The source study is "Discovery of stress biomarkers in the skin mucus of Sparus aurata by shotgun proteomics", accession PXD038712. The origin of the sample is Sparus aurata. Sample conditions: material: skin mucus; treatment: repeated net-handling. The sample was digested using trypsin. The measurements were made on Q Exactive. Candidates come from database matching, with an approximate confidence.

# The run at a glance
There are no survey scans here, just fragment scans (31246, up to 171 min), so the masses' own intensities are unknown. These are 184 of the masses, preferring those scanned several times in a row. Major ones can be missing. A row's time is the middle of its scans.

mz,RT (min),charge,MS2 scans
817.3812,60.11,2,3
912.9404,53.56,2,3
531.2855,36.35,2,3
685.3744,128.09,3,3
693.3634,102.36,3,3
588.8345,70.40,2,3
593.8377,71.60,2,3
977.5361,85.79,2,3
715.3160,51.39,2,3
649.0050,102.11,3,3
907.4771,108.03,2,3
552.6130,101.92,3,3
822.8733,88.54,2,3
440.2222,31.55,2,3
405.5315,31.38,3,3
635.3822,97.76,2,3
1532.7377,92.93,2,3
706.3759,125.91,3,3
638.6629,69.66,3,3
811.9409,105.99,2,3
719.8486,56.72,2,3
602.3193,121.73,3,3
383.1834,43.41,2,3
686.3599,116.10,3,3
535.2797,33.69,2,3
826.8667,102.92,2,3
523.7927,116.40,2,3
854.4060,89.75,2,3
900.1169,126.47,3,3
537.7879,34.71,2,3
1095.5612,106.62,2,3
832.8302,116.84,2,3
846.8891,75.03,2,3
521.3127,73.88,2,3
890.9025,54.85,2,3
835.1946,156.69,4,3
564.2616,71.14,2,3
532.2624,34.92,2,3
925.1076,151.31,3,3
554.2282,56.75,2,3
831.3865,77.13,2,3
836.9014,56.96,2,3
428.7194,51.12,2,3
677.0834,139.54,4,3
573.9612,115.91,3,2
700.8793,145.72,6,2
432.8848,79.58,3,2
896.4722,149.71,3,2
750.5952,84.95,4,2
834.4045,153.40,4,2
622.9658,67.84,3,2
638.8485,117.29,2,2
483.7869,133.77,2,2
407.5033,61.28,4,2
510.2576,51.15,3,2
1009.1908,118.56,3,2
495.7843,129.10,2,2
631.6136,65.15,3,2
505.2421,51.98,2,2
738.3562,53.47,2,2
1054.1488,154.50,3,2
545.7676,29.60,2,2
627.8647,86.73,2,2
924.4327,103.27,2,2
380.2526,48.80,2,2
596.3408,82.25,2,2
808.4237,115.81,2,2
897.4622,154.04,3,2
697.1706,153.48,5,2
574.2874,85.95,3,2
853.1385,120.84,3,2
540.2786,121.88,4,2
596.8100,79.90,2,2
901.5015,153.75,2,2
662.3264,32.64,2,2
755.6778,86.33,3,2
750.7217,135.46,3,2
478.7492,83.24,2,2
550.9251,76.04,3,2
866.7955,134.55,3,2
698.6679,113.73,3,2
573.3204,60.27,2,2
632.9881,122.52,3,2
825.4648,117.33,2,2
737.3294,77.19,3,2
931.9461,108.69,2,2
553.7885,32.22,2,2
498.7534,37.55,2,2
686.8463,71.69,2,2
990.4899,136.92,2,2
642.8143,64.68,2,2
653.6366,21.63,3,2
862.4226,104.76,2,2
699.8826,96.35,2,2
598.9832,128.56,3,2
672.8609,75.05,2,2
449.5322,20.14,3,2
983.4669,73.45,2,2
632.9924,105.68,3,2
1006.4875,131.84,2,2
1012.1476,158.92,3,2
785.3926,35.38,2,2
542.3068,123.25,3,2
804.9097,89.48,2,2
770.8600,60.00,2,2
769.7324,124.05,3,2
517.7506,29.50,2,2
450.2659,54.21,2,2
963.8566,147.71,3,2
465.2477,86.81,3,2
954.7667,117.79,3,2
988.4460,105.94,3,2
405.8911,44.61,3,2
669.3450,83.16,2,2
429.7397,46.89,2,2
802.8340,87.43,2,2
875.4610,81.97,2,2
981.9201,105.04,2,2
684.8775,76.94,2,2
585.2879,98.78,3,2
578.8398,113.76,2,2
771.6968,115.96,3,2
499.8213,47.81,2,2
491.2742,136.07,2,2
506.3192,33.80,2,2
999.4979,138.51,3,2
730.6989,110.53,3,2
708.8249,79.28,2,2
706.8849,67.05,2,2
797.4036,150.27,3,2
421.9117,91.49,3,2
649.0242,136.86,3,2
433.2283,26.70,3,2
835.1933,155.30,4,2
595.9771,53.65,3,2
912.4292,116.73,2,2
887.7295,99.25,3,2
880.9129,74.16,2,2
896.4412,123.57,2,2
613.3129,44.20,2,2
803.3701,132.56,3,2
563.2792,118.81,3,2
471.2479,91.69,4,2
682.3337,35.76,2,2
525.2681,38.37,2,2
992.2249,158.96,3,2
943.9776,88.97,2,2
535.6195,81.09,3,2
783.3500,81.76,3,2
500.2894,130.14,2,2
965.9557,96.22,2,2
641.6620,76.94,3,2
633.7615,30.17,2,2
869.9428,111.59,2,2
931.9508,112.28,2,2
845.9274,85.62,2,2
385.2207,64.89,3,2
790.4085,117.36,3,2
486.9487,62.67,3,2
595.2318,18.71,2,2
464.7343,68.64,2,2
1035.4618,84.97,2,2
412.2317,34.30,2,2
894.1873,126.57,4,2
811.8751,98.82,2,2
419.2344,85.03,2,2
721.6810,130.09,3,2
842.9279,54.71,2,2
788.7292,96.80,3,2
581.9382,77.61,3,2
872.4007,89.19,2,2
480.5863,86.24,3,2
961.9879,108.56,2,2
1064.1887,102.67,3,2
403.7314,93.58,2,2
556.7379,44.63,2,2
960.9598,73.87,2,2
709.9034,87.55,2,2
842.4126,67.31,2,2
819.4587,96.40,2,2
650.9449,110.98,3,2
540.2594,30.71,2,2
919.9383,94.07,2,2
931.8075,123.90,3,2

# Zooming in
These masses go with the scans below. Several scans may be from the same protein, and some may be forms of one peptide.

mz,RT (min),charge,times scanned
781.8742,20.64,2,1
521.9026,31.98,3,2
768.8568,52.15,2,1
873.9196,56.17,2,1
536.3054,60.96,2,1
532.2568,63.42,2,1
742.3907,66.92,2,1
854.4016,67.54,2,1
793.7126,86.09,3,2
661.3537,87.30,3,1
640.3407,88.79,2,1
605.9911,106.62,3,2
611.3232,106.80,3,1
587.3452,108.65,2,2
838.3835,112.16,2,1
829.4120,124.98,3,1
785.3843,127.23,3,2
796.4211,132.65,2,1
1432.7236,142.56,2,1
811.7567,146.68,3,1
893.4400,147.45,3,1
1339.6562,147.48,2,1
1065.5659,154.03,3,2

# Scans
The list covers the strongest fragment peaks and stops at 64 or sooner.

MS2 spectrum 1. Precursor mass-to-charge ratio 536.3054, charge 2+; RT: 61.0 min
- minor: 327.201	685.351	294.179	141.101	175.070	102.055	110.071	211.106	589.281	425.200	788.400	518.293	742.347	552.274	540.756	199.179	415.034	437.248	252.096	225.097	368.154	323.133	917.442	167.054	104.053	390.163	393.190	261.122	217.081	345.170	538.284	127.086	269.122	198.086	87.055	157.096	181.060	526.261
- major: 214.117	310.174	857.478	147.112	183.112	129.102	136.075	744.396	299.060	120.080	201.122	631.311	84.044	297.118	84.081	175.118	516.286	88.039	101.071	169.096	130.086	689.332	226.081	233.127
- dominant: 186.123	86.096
Suggested sequence: NVLIDNINR via the M+1 peak [0.99]
Protein: Eukaryotic translation initiation factor 2 subunit 1 (EIF2S1, A0A671U9T7)
Identified fragments: {"175.118": "y1", "516.286": "y4", "631.311": "y5", "744.396": "y6", "857.478": "y7", "214.117": "b2", "327.201": "b3", "310.174": "b3-NH3", "538.284": "b5-NH3", "87.055": "a1", "186.123": "a2", "86.096": "imm L/I", "88.039": "imm D"}

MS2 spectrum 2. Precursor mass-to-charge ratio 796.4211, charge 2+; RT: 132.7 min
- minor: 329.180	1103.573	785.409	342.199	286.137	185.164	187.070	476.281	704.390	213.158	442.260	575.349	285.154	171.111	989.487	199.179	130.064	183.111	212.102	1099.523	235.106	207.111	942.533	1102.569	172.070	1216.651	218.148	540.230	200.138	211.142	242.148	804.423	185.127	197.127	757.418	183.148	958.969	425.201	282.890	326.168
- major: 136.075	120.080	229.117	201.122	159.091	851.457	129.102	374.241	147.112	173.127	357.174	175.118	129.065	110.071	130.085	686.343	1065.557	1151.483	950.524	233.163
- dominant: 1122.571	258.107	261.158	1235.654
Suggested sequence: AGEVLGDVFEVSTIR [0.99]
Protein: Zgc:152830 (zgc:152830, A0A671U9K6)
Identified fragments: {"175.118": "y1", "476.281": "y4", "575.349": "y5", "704.390": "y6", "851.457": "y7", "950.524": "y8", "1065.557": "y9", "1122.571": "y10", "1235.654": "y11", "129.065": "b2", "258.107": "b3", "357.174": "b4", "329.180": "a4", "286.137": "internal GEV", "342.199": "internal EVL", "120.080": "imm F"}

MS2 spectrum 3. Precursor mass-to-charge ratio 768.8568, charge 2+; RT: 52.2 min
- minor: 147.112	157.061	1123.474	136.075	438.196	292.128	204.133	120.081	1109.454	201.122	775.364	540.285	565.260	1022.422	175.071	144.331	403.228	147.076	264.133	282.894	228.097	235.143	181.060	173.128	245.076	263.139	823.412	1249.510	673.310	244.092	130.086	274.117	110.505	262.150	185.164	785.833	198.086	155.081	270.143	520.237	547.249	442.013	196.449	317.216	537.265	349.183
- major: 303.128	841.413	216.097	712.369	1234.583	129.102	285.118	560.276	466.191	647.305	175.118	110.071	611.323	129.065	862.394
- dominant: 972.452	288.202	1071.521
Suggested sequence: SSQYVMETAHDLR [0.99]
Protein: Leucine--tRNA ligase, cytoplasmic (LARS1, A0A671UWT6)
Identified fragments: {"175.118": "y1", "288.202": "y2", "403.228": "y3", "540.285": "y4", "611.323": "y5", "712.369": "y6", "841.413": "y7", "972.452": "y8", "1071.521": "y9", "1234.583": "y10", "175.071": "b2", "303.128": "b3", "466.191": "b4", "565.260": "b5", "1249.510": "b11", "673.310": "y11-NH3²⁺", "157.061": "b2-H2O", "285.118": "b3-H2O", "547.249": "b5-H2O", "147.076": "a2", "438.196": "a4", "537.265": "a5", "198.086": "internal SQ-H2O", "216.097": "internal SQ", "235.143": "internal YV-CO", "263.139": "internal YV", "264.133": "internal QY-CO", "292.128": "internal QY", "110.071": "imm H", "136.075": "imm Y"}

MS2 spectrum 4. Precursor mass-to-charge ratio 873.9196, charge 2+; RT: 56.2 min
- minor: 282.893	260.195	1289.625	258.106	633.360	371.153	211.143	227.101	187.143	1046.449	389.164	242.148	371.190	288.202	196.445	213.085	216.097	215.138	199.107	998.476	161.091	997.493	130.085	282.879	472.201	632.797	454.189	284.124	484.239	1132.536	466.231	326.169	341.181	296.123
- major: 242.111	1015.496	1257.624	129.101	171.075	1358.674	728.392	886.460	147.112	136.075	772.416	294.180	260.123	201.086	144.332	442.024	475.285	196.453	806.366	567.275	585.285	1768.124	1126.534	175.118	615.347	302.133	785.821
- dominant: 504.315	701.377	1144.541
Suggested sequence: TSAETLEENAPESQLK [0.99]
Protein: GC-rich sequence DNA-binding factor 2 (gcfc2, A0A671UZV8)
Identified fragments: {"147.112": "y1", "260.195": "y2", "475.285": "y4", "701.377": "y6", "772.416": "y7", "886.460": "y8", "1015.496": "y9", "1144.541": "y10", "1257.624": "y11", "1358.674": "y12", "260.123": "b3", "389.164": "b4", "1046.449": "b10", "129.101": "y1-H2O", "130.085": "y1-NH3", "997.493": "y9-H2O", "998.476": "y9-NH3", "1126.534": "y10-H2O", "171.075": "b2-H2O", "242.111": "b3-H2O", "371.153": "b4-H2O", "472.201": "b5-H2O", "585.285": "b6-H2O", "161.091": "a2", "187.143": "internal TL-CO", "199.107": "internal PE-CO", "201.086": "internal AE", "215.138": "internal TL", "216.097": "internal SQ", "227.101": "internal PE", "242.148": "internal QL", "284.124": "internal AET-H2O", "302.133": "internal AET"}

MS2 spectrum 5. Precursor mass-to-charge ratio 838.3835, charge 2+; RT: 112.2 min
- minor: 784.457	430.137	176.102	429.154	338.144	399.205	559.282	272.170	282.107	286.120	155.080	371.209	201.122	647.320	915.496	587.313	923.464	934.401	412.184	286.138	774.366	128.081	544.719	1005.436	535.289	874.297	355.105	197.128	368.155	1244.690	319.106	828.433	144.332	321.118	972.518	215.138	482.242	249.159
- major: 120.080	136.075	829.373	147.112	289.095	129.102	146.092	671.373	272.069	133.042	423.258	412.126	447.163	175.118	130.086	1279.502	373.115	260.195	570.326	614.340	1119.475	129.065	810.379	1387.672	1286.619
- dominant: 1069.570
Suggested sequence: QC(+57.02)TGC(+57.02)PGMITFYIK [0.99]
Protein: Cystathionine gamma-lyase (CTH, A0A671Z3I2)
Identified fragments: {"147.112": "y1", "260.195": "y2", "423.258": "y3", "570.326": "y4", "671.373": "y5", "784.457": "y6", "915.496": "y7", "972.518": "y8", "1069.570": "y9", "535.289": "y9²⁺", "1286.619": "y11", "1387.672": "y12", "289.095": "b2", "447.163": "b4", "129.102": "y1-H2O", "130.086": "y1-NH3", "272.069": "b2-NH3", "373.115": "b3-NH3", "429.154": "b4-H2O", "430.137": "b4-NH3", "874.297": "b8-H2O", "829.373": "precursor-H2O²⁺", "155.080": "internal PG", "197.128": "internal IT-H2O", "215.138": "internal IT", "286.120": "internal PGM", "319.106": "internal C(+57.02)TG", "399.205": "internal PGMI", "412.184": "internal TFY", "647.320": "internal PGMITF", "120.080": "imm F", "133.042": "imm C(cam)", "136.075": "imm Y"}

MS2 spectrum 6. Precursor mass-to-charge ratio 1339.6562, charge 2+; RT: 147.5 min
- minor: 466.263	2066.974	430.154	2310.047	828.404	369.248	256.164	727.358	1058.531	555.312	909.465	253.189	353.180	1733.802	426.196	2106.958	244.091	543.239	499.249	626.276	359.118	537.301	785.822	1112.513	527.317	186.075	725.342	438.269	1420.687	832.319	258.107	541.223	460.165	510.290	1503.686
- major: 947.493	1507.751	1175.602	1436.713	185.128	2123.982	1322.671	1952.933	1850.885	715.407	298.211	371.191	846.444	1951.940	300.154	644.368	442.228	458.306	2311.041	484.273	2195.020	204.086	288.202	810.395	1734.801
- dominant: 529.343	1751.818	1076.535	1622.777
Suggested sequence: LALADAGDTVEDANFVETMADAGILR [0.99]
Protein: Leucine--tRNA ligase, cytoplasmic (LARS1, A0A671UWT6)
Identified fragments: {"288.202": "y2", "458.306": "y4", "529.343": "y5", "644.368": "y6", "715.407": "y7", "846.444": "y8", "947.493": "y9", "1076.535": "y10", "1175.602": "y11", "1322.671": "y12", "1436.713": "y13", "1507.751": "y14", "1622.777": "y15", "1751.818": "y16", "1850.885": "y17", "1951.940": "y18", "2066.974": "y19", "2123.982": "y20", "2195.020": "y21", "2310.047": "y22", "185.128": "b2", "298.211": "b3", "369.248": "b4", "484.273": "b5", "555.312": "b6", "727.358": "b8", "828.404": "b9", "1503.686": "b15", "1058.531": "y10-H2O", "1733.802": "y16-H2O", "1734.801": "y16-NH3", "2106.958": "y20-NH3", "466.263": "b5-H2O", "537.301": "b6-H2O", "810.395": "b9-H2O", "909.465": "b10-H2O", "527.317": "a6", "244.091": "internal DAG", "256.164": "internal ALA", "258.107": "internal ADA", "300.154": "internal LAD", "359.118": "internal DAGD", "371.191": "internal ALAD", "430.154": "internal EDAN", "1952.933": "y18+i", "2311.041": "y22+i"}

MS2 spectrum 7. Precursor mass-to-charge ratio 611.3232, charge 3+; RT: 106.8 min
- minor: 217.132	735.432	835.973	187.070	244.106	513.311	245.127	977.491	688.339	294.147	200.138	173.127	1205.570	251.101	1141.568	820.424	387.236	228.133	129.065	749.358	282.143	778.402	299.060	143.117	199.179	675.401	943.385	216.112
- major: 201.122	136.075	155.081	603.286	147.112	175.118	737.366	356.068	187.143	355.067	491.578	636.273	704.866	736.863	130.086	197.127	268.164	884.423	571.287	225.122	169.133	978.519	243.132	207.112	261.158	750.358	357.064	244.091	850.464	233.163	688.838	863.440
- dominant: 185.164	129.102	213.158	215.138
Suggested sequence: VIFPGLPSHPQHEVM(+15.99)K [0.90]
Protein: Cystathionine gamma-lyase (CTH, A0A671Z3I2)
Identified fragments: {"147.112": "y1", "294.147": "y2", "884.423": "y7", "1205.570": "y10", "603.286": "y10²⁺", "688.339": "y12²⁺", "736.863": "y13²⁺", "491.578": "y13³⁺", "213.158": "b2", "129.102": "y1-H2O", "130.086": "y1-NH3", "820.424": "y7-CH4SO", "1141.568": "y10-CH4SO", "571.287": "y10-CH4SO²⁺", "704.866": "y13-CH4SO²⁺", "185.164": "a2", "268.164": "internal PGL", "688.838": "y12²⁺+i", "737.366": "y13²⁺+i"}

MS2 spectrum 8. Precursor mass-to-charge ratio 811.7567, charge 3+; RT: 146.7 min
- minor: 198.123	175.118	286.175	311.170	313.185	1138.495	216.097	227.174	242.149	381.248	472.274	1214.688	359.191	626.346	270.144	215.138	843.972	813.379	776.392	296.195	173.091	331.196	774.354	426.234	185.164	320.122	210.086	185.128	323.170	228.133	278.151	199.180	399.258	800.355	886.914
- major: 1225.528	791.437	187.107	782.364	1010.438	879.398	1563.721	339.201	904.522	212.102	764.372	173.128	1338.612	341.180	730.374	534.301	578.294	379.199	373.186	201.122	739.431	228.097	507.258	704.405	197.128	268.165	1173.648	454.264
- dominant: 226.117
Suggested sequence: ASSILLTAIPQISQMDWAQTMK [0.99]
Protein: S-methyl-5'-thioadenosine phosphorylase (MTAP, A0A671X393)
Identified fragments: {"278.151": "y2", "379.199": "y3", "507.258": "y4", "578.294": "y5", "764.372": "y6", "879.398": "y7", "1010.438": "y8", "1138.495": "y9", "1225.528": "y10", "1338.612": "y11", "1563.721": "y13", "782.364": "y13²⁺", "359.191": "b4", "472.274": "b5", "228.097": "b3-H2O", "341.180": "b4-H2O", "454.264": "b5-H2O", "739.431": "b8-H2O", "331.196": "a4", "268.165": "internal LTA-H2O", "286.175": "internal LTA", "339.201": "internal IPQ", "399.258": "internal LLTA", "426.234": "internal PQIS"}

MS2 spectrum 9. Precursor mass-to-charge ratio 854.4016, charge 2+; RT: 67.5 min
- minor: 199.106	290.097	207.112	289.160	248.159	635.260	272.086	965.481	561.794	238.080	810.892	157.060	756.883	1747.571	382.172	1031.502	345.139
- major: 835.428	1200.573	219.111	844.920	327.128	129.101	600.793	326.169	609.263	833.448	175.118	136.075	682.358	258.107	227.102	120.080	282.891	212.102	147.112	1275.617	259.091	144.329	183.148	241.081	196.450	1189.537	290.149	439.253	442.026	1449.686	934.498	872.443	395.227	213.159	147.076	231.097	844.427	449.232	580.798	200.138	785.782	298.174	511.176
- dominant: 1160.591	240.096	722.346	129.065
Suggested sequence: EQSSDPEVILC(+57.02)NSTK via the M+1 peak [0.99]
Protein: Probable RNA polymerase II nuclear localization protein SLC7A6OS (slc7a6os, A0A671TG78)
Identified fragments: {"147.112": "y1", "248.159": "y2", "449.232": "y4", "609.263": "y5", "722.346": "y6", "835.428": "y7", "934.498": "y8", "1160.591": "y10", "580.798": "y10²⁺", "1275.617": "y11", "1449.686": "y13", "258.107": "b2", "345.139": "b3", "129.101": "y1-H2O", "240.096": "b2-H2O", "241.081": "b2-NH3", "327.128": "b3-H2O", "272.086": "internal SSD-H2O", "290.097": "internal SSD", "326.169": "internal PEV", "439.253": "internal PEVI"}

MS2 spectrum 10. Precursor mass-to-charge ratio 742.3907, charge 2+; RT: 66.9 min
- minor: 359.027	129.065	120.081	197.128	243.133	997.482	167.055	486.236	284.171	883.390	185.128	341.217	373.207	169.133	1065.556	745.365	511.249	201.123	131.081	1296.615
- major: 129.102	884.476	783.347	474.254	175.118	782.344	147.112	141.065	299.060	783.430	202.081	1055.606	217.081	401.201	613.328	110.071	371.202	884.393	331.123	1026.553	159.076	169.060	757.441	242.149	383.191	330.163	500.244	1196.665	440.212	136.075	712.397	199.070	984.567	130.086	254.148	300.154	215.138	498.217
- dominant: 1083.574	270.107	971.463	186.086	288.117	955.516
Suggested sequence: ASELGAATAVIESHK [0.99]
Protein: Glutathione reductase (GSR, A0A671XW88)
Identified fragments: {"147.112": "y1", "284.171": "y2", "371.202": "y3", "500.244": "y4", "613.328": "y5", "712.397": "y6", "783.430": "y7", "884.476": "y8", "955.516": "y9", "1026.553": "y10", "1083.574": "y11", "1196.665": "y12", "159.076": "b2", "288.117": "b3", "401.201": "b4", "129.102": "y1-H2O", "130.086": "y1-NH3", "1065.556": "y11-H2O", "141.065": "b2-H2O", "270.107": "b3-H2O", "383.191": "b4-H2O", "440.212": "b5-H2O", "511.249": "b6-H2O", "131.081": "a2", "373.207": "a4", "129.065": "internal GA", "199.070": "internal SE-H2O", "215.138": "internal EL-CO", "217.081": "internal SE", "242.149": "internal LGA", "243.133": "internal EL", "300.154": "internal ELG", "330.163": "internal SEL", "110.071": "imm H"}
Probable co-eluting peptide: NSEVAVQSPILAEK, 2+, precursor 742.90. Ions: b2 202.081, b3 331.123, y7 757.441, y9 984.567, y10 1055.606

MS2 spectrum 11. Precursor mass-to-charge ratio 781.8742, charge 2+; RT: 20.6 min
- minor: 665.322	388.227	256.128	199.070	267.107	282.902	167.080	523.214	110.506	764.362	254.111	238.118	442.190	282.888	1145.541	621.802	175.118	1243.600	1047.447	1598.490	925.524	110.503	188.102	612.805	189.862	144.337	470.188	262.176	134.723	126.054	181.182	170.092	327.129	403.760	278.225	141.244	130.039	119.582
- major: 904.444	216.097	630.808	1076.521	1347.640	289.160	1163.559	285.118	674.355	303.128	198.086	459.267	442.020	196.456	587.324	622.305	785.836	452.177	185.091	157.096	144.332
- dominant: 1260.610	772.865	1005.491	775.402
Suggested sequence: QSSPSATETSQAVNR [0.99]
Protein: non-specific serine/threonine protein kinase (LOC115587370, A0A671Y7C9)
Identified fragments: {"175.118": "y1", "289.160": "y2", "388.227": "y3", "459.267": "y4", "587.324": "y5", "674.355": "y6", "775.402": "y7", "904.444": "y8", "1005.491": "y9", "1076.521": "y10", "1163.559": "y11", "1260.610": "y12", "630.808": "y12²⁺", "1347.640": "y13", "216.097": "b2", "303.128": "b3", "1145.541": "y11-H2O", "621.802": "y12-H2O²⁺", "665.322": "y13-H2O²⁺", "198.086": "b2-H2O", "199.070": "b2-NH3", "285.118": "b3-H2O", "470.188": "b5-NH3", "188.102": "a2", "772.865": "precursor-H2O²⁺", "157.096": "internal SP-CO", "167.080": "internal SP-H2O", "185.091": "internal SP", "238.118": "internal PSA-H2O", "256.128": "internal PSA"}

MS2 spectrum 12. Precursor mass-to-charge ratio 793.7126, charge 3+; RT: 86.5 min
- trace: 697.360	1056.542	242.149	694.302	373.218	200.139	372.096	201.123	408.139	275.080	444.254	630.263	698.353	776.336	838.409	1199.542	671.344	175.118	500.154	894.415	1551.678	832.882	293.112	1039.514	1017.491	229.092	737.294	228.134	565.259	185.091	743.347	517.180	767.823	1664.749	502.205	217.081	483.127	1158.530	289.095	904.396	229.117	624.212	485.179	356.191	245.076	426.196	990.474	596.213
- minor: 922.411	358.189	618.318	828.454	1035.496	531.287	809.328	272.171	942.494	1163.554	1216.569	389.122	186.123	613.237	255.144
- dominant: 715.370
Suggested sequence: GKSEYEDILQC(+57.02)NNLPSSATPR [0.99]
Protein: Zgc:152830 (zgc:152830, A0A671U9K6)
Identified fragments: {"175.118": "y1", "272.171": "y2", "373.218": "y3", "444.254": "y4", "531.287": "y5", "618.318": "y6", "715.370": "y7", "358.189": "y7²⁺", "828.454": "y8", "942.494": "y9", "1056.542": "y10", "1216.569": "y11", "186.123": "b2", "565.259": "b5", "694.302": "b6", "809.328": "b7", "922.411": "b8", "1035.496": "b9", "1163.554": "b10", "1551.678": "b13", "776.336": "b13²⁺", "1664.749": "b14", "832.882": "b14²⁺", "356.191": "y3-NH3", "697.360": "y7-H2O", "1039.514": "y10-NH3", "1199.542": "y11-NH3", "255.144": "b3-H2O", "904.396": "b8-H2O", "1017.491": "b9-H2O", "767.823": "b13-NH3²⁺", "894.415": "a8", "185.091": "internal PS", "200.139": "internal NL-CO", "201.123": "internal DI-CO", "217.081": "internal SE", "228.134": "internal NL", "229.092": "internal NN", "229.117": "internal DI", "242.149": "internal LQ", "245.076": "internal ED", "275.080": "internal C(+57.02)N", "289.095": "internal QC(+57.02)", "293.112": "internal EY", "389.122": "internal C(+57.02)NN", "408.139": "internal YED", "502.205": "internal C(+57.02)NNL", "517.180": "internal QC(+57.02)NN"}

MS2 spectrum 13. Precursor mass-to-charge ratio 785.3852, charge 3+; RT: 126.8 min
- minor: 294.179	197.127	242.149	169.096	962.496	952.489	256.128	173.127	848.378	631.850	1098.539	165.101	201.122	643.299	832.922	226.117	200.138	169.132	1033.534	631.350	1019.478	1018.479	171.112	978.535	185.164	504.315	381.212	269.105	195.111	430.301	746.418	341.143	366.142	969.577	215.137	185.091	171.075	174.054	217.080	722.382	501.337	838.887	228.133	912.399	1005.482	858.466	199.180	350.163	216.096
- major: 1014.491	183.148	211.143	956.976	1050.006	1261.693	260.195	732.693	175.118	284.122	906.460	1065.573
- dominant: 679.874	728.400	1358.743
Suggested sequence: TGPADTFNDRVFASEMNAGILK [0.99]
Protein: Leucine--tRNA ligase, cytoplasmic (LARS1, A0A671UWT6)
Identified fragments: {"260.195": "y2", "430.301": "y4", "501.337": "y5", "746.418": "y7", "962.496": "y9", "1033.534": "y10", "832.922": "y15²⁺", "906.460": "y16²⁺", "956.976": "y17²⁺", "1014.491": "y18²⁺", "1050.006": "y19²⁺", "1098.539": "y20²⁺", "732.693": "y20³⁺", "256.128": "b3", "1005.482": "y18-H2O²⁺", "228.133": "a3", "226.117": "internal GPA", "242.149": "internal AGI", "284.122": "internal PAD", "341.143": "internal GPAD"}

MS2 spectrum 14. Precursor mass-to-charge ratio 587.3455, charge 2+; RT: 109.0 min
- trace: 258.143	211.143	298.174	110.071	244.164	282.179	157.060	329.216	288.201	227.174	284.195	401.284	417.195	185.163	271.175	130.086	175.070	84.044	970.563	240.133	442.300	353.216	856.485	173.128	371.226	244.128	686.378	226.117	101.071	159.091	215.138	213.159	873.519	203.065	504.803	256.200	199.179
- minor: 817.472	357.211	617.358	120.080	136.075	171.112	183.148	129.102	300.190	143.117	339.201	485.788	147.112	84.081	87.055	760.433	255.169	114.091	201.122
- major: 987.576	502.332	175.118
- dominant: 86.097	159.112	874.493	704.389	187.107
Suggested sequence: SVLGISDTLIR [0.99]
Protein: Cystathionine gamma-lyase (CTH, A0A671Z3I2)
Identified fragments: {"175.118": "y1", "288.201": "y2", "401.284": "y3", "502.332": "y4", "617.358": "y5", "704.389": "y6", "817.472": "y7", "874.493": "y8", "987.576": "y9", "187.107": "b2", "300.190": "b3", "357.211": "b4", "271.175": "y2-NH3", "686.378": "y6-H2O", "856.485": "y8-H2O", "282.179": "b3-H2O", "339.201": "b4-H2O", "159.112": "a2", "329.216": "a4", "143.117": "internal LG-CO", "171.112": "internal LG", "173.128": "internal IS-CO", "175.070": "internal SD-CO", "185.163": "internal VL-CO", "199.179": "internal LI-CO", "201.122": "internal IS", "203.065": "internal SD", "213.159": "internal VL", "215.138": "internal TL", "227.174": "internal LI", "240.133": "internal GIS-H2O", "258.143": "internal GIS", "284.195": "internal LGI", "371.226": "internal LGIS", "417.195": "internal ISDT", "86.097": "imm L/I"}

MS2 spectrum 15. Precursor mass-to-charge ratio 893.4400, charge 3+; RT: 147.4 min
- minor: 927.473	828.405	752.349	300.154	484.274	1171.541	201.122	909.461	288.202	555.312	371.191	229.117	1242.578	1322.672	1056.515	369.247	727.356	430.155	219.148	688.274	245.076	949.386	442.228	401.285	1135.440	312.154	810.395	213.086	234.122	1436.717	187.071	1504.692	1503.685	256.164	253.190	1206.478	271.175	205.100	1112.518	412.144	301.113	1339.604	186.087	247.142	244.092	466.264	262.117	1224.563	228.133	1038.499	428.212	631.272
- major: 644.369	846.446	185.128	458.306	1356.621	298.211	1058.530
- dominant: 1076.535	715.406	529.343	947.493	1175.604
The same neutral mass as scan 6, in a different charge state and at about the same time. Shared peaks include that scan's y6, y7, y8, y9, y10, y11, y12 and y13.
Suggested sequence: LALADAGDTVEDANFVETMADAGILR [0.99]
Protein: Leucine--tRNA ligase, cytoplasmic (LARS1, A0A671UWT6)
Identified fragments: {"288.202": "y2", "401.285": "y3", "458.306": "y4", "529.343": "y5", "644.369": "y6", "715.406": "y7", "846.446": "y8", "947.493": "y9", "1076.535": "y10", "1175.604": "y11", "1322.672": "y12", "1436.717": "y13", "185.128": "b2", "298.211": "b3", "369.247": "b4", "484.274": "b5", "555.312": "b6", "727.356": "b8", "828.405": "b9", "927.473": "b10", "1056.515": "b11", "1171.541": "b12", "1242.578": "b13", "1356.621": "b14", "1503.685": "b15", "271.175": "y2-NH3", "1058.530": "y10-H2O", "466.264": "b5-H2O", "810.395": "b9-H2O", "909.461": "b10-H2O", "1038.499": "b11-H2O", "1224.563": "b13-H2O", "1339.604": "b14-NH3", "186.087": "internal AN", "187.071": "internal AD", "201.122": "internal TV", "219.148": "internal FV-CO", "229.117": "internal VE", "234.122": "internal NF-CO", "244.092": "internal DAG", "245.076": "internal ED", "247.142": "internal FV", "256.164": "internal ALA", "262.117": "internal NF", "300.154": "internal LAD", "301.113": "internal DAN", "371.191": "internal ALAD", "430.155": "internal EDAN", "1504.692": "b15+i"}

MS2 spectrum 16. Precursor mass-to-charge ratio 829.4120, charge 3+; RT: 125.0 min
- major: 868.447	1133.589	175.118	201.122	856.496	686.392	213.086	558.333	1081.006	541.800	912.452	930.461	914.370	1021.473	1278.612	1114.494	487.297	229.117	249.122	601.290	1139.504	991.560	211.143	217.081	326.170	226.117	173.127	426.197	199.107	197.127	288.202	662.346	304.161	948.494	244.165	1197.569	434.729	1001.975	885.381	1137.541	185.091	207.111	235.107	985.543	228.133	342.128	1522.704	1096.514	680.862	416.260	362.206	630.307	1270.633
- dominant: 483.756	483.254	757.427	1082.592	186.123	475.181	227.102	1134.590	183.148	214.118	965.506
Suggested sequence: VGPQYQASVPDFDPEVAQAAQLR [0.99]
Protein: REST corepressor 1 (RCOR1, A0A671YNV4)
Identified fragments: {"175.118": "y1", "288.202": "y2", "416.260": "y3", "487.297": "y4", "558.333": "y5", "686.392": "y6", "757.427": "y7", "856.496": "y8", "985.543": "y9", "1082.592": "y10", "541.800": "y10²⁺", "930.461": "b9", "912.452": "b9-H2O", "326.170": "internal PEV", "342.128": "internal DPE", "475.181": "internal PDFD"}

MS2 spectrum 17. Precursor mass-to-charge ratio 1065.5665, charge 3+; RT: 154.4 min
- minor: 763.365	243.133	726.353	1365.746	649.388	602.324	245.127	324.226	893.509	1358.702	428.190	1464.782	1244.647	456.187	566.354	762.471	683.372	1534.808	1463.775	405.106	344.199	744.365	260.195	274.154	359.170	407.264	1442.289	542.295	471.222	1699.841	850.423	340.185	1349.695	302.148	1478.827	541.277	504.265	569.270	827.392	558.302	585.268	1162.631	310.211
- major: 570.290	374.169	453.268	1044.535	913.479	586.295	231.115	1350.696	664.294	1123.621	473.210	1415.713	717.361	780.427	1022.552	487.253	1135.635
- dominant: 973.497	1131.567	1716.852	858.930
Suggested sequence: MVLPFEPVPIIEIPGFGNLSAPLVC(+57.02)DELK [0.99]
Protein: Leucine--tRNA ligase, cytoplasmic (LARS1, A0A671UWT6)
Identified fragments: {"260.195": "y2", "504.265": "y4", "664.294": "y5", "763.365": "y6", "973.497": "y8", "487.253": "y8²⁺", "1044.535": "y9", "1131.567": "y10", "1244.647": "y11", "1358.702": "y12", "1415.713": "y13", "1716.852": "y16", "858.930": "y16²⁺", "231.115": "b2", "344.199": "b3", "717.361": "b6", "913.479": "b8", "1123.621": "b10", "1365.746": "b12", "1478.827": "b13", "1699.841": "y16-NH3", "850.423": "y16-NH3²⁺", "243.133": "internal IE", "245.127": "internal PF", "302.148": "internal PGF", "310.211": "internal VLP", "324.226": "internal PII", "340.185": "internal EIP", "359.170": "internal PGFG", "374.169": "internal PFE", "405.106": "internal C(+57.02)DE", "407.264": "internal PVPI", "453.268": "internal PIIE", "471.222": "internal PFEP", "473.210": "internal PGFGN", "566.354": "internal PIIEI", "570.290": "internal PFEPV", "585.268": "internal PLVC(+57.02)D", "586.295": "internal PGFGNL", "649.388": "internal PVPIIE"}

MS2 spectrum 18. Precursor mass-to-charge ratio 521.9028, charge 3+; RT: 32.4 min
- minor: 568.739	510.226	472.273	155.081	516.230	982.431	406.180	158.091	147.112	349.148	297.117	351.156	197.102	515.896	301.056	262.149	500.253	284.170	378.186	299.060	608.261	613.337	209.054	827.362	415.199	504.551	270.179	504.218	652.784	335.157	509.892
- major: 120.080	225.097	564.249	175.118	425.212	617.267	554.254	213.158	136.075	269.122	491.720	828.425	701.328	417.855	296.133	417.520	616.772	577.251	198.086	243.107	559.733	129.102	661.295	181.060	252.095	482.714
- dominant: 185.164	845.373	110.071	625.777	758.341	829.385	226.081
Suggested sequence: QNAPGNHSGFEYSR [0.99]
Protein: Cystathionine gamma-lyase (CTH, A0A671Z3I2)
Identified fragments: {"175.118": "y1", "262.149": "y2", "425.212": "y3", "554.254": "y4", "758.341": "y6", "845.373": "y7", "982.431": "y8", "491.720": "y8²⁺", "577.251": "y10²⁺", "625.777": "y11²⁺", "417.520": "y11³⁺", "661.295": "y12²⁺", "243.107": "b2", "158.091": "y1-NH3", "827.362": "y7-H2O", "482.714": "y8-H2O²⁺", "568.739": "y10-NH3²⁺", "616.772": "y11-H2O²⁺", "617.267": "y11-NH3²⁺", "652.784": "y12-NH3²⁺", "225.097": "b2-H2O", "226.081": "b2-NH3", "296.133": "b3-H2O", "297.117": "b3-NH3", "564.249": "b6-H2O", "351.156": "b7-H2O²⁺", "515.896": "precursor-H2O³⁺", "155.081": "internal PG", "269.122": "internal PGN", "406.180": "internal PGNH", "110.071": "imm H", "120.080": "imm F", "136.075": "imm Y", "417.855": "y11³⁺+i", "516.230": "precursor-H2O³⁺+i"}

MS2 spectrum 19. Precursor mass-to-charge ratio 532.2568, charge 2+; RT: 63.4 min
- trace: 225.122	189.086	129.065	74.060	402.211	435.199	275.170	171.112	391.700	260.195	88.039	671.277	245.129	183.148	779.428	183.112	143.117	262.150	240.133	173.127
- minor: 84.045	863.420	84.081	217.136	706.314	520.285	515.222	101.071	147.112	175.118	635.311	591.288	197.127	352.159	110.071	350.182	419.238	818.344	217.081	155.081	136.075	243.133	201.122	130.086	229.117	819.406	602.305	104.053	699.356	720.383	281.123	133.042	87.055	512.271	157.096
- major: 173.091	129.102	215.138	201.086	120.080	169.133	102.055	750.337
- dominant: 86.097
Suggested sequence: AELDDTPFR [0.99]
Protein: RRM domain-containing protein (A0A671VM06)
Identified fragments: {"175.118": "y1", "419.238": "y3", "520.285": "y4", "635.311": "y5", "750.337": "y6", "863.420": "y7", "201.086": "b2", "402.211": "y3-NH3", "173.091": "a2", "74.060": "imm T", "84.045": "imm E-H2O", "86.097": "imm L/I", "88.039": "imm D", "102.055": "imm E", "120.080": "imm F"}

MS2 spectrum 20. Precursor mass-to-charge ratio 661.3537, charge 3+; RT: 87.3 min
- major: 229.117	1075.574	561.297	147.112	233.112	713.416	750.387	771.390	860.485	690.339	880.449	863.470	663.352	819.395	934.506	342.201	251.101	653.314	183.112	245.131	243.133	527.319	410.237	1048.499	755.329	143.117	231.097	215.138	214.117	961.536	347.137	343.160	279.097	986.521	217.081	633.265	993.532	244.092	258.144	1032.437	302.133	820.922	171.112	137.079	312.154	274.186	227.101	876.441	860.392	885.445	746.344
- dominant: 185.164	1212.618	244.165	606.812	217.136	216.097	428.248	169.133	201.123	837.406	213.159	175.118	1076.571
Suggested sequence: VLEVTDLPEGISRPEAEK [0.90]
Protein: R3H domain containing 2 (R3HDM2, A0A671Y1B7)
Identified fragments: {"147.112": "y1", "986.521": "y9", "1212.618": "y11", "606.812": "y11²⁺", "663.352": "y12²⁺", "771.390": "y14²⁺", "820.922": "y15²⁺", "885.445": "y16²⁺", "213.159": "b2", "342.201": "b3", "258.144": "y2-H2O", "876.441": "y16-H2O²⁺", "185.164": "a2"}
Probable co-eluting peptide: IMNTFSVVPSPK, 2+, precursor 660.35. Ions: y2 244.165, b2 245.131, y4 428.248, y5 527.319, y7 713.416, y8 860.485, y9 961.536, y10 1075.574

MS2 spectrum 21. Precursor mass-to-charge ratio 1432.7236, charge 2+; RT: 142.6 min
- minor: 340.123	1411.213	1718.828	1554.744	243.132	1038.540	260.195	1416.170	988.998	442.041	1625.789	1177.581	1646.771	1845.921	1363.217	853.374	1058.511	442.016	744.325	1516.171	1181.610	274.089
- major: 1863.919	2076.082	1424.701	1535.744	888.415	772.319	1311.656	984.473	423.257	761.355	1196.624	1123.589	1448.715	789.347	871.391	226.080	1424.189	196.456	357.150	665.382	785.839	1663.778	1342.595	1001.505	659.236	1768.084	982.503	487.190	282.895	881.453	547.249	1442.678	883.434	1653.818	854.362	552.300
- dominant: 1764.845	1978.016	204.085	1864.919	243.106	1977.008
Suggested sequence: NQNFDGIVLVTQSHDTLTSELEYLK [0.99]
Protein: Zgc:152830 (zgc:152830, A0A671U9K6)
Identified fragments: {"260.195": "y2", "423.257": "y3", "552.300": "y4", "665.382": "y5", "881.453": "y7", "982.503": "y8", "1196.624": "y10", "1311.656": "y11", "1448.715": "y12", "1535.744": "y13", "1764.845": "y15", "1863.919": "y16", "1977.008": "y17", "988.998": "y17²⁺", "2076.082": "y18", "1038.540": "y18²⁺", "1123.589": "y20²⁺", "243.106": "b2", "357.150": "b3", "789.347": "b7", "888.415": "b8", "1001.505": "b9", "1646.771": "y14-NH3", "1845.921": "y16-H2O", "226.080": "b2-NH3", "340.123": "b3-NH3", "487.190": "b4-NH3", "659.236": "b6-NH3", "772.319": "b7-NH3", "871.391": "b8-NH3", "984.473": "b9-NH3", "1864.919": "b17-H2O", "761.355": "a7", "1424.189": "precursor-NH3²⁺", "243.132": "internal EL", "1424.701": "precursor-NH3²⁺+i", "1978.016": "y17+i"}

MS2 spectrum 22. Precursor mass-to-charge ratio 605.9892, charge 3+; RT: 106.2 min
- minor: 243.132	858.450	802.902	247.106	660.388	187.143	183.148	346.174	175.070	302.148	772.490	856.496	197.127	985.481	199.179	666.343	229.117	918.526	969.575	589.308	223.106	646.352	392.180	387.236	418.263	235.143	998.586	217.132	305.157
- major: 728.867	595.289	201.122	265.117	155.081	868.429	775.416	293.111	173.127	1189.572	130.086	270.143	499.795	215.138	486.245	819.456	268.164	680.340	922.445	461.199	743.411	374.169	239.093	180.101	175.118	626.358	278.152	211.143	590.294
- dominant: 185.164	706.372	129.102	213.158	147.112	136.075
Compared with scan 7, the neutral mass is about 16.00 Da lighter. Recurring here: that scan's b2 and y1. Shifted by that mass, divided by the ion's charge: that scan's y2 to 278.152, y7 to 868.429, y10 to 1189.572, y10²⁺ to 595.289, y12²⁺ to 680.340.
Suggested sequence: VIFPGLPSHPQHEVMK [0.90]
Protein: Cystathionine gamma-lyase (CTH, A0A671Z3I2)
Identified fragments: {"147.112": "y1", "278.152": "y2", "868.429": "y7", "1189.572": "y10", "595.289": "y10²⁺", "680.340": "y12²⁺", "728.867": "y13²⁺", "486.245": "y13³⁺", "213.158": "b2", "129.102": "y1-H2O", "130.086": "y1-NH3", "185.164": "a2", "268.164": "internal PGL", "302.148": "internal FPG", "589.308": "internal PGLPSH"}

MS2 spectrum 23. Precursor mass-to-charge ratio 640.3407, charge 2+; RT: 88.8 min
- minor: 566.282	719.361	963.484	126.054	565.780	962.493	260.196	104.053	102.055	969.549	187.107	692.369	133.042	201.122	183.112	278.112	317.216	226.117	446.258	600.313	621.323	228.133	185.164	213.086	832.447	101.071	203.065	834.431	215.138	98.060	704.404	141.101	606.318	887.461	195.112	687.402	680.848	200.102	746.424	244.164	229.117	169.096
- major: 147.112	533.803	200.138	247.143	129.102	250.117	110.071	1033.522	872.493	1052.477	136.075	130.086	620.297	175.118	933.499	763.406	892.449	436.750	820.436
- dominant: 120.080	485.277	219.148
Relative to scan 13, the neutral mass is about 1074.47 Da lighter. Shared peaks include that scan's y2, y7, y9 and y10.
Suggested sequence: VFASEMNAGILK [0.90]
Protein: Leucine--tRNA ligase, cytoplasmic (LARS1, A0A671UWT6)
Identified fragments: {"147.112": "y1", "260.196": "y2", "746.424": "y7", "962.493": "y9", "1033.522": "y10", "247.143": "b2", "129.102": "y1-H2O", "130.086": "y1-NH3", "219.148": "a2", "102.055": "imm E", "104.053": "imm M", "120.080": "imm F"}

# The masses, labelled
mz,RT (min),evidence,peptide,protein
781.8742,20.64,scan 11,QSSPSATETSQAVNR,non-specific serine/threonine protein kinase (A0A671Y7C9)
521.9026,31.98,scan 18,QNAPGNHSGFEYSR,CTH
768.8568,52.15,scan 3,SSQYVMETAHDLR,LARS1
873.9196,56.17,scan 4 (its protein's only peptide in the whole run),TSAETLEENAPESQLK,gcfc2 (rests on one peptide)
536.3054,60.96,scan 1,NVLIDNINR via the M+1 peak,EIF2S1
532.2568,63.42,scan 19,AELDDTPFR,RRM domain-containing protein (A0A671VM06)
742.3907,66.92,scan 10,ASELGAATAVIESHK,GSR
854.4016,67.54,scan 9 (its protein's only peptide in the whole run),EQSSDPEVILC(+57.02)NSTK via the M+1 peak,slc7a6os (rests on one peptide)
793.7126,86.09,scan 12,GKSEYEDILQC(+57.02)NNLPSSATPR,Zgc:152830 (A0A671U9K6)
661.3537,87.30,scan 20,VLEVTDLPEGISRPEAEK,R3HDM2
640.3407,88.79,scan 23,VFASEMNAGILK,LARS1
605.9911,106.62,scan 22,VIFPGLPSHPQHEVMK,CTH
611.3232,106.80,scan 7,VIFPGLPSHPQHEVM(+15.99)K,CTH
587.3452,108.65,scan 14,SVLGISDTLIR,CTH
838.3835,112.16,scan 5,QC(+57.02)TGC(+57.02)PGMITFYIK,CTH
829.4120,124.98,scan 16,VGPQYQASVPDFDPEVAQAAQLR,RCOR1
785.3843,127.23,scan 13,TGPADTFNDRVFASEMNAGILK,LARS1
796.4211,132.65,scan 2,AGEVLGDVFEVSTIR,Zgc:152830 (A0A671U9K6)
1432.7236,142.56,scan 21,NQNFDGIVLVTQSHDTLTSELEYLK,Zgc:152830 (A0A671U9K6)
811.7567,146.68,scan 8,ASSILLTAIPQISQMDWAQTMK,MTAP
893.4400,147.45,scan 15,LALADAGDTVEDANFVETMADAGILR,LARS1
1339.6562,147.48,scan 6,LALADAGDTVEDANFVETMADAGILR,LARS1
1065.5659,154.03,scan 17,MVLPFEPVPIIEIPGFGNLSAPLVC(+57.02)DELK,LARS1

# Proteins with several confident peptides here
- Scans 2, 12 and 21: 3 peptides of Zgc:152830 (zgc:152830, A0A671U9K6). These scans cover residues 16-40, 412-426 and 435-455 of its 517 residues.
- Scans 3, 6, 13, 15, 17 and 23: 5 peptides of Leucine--tRNA ligase, cytoplasmic (LARS1, A0A671UWT6). These scans cover residues 432-460, 751-776, 796-817 and 908-920 of its 1186 residues.
- Scans 5, 7, 14, 18 and 22: 4 peptides of Cystathionine gamma-lyase (CTH, A0A671Z3I2). These scans cover residues 55-68, 296-311, 313-326 and 372-382 of its 461 residues.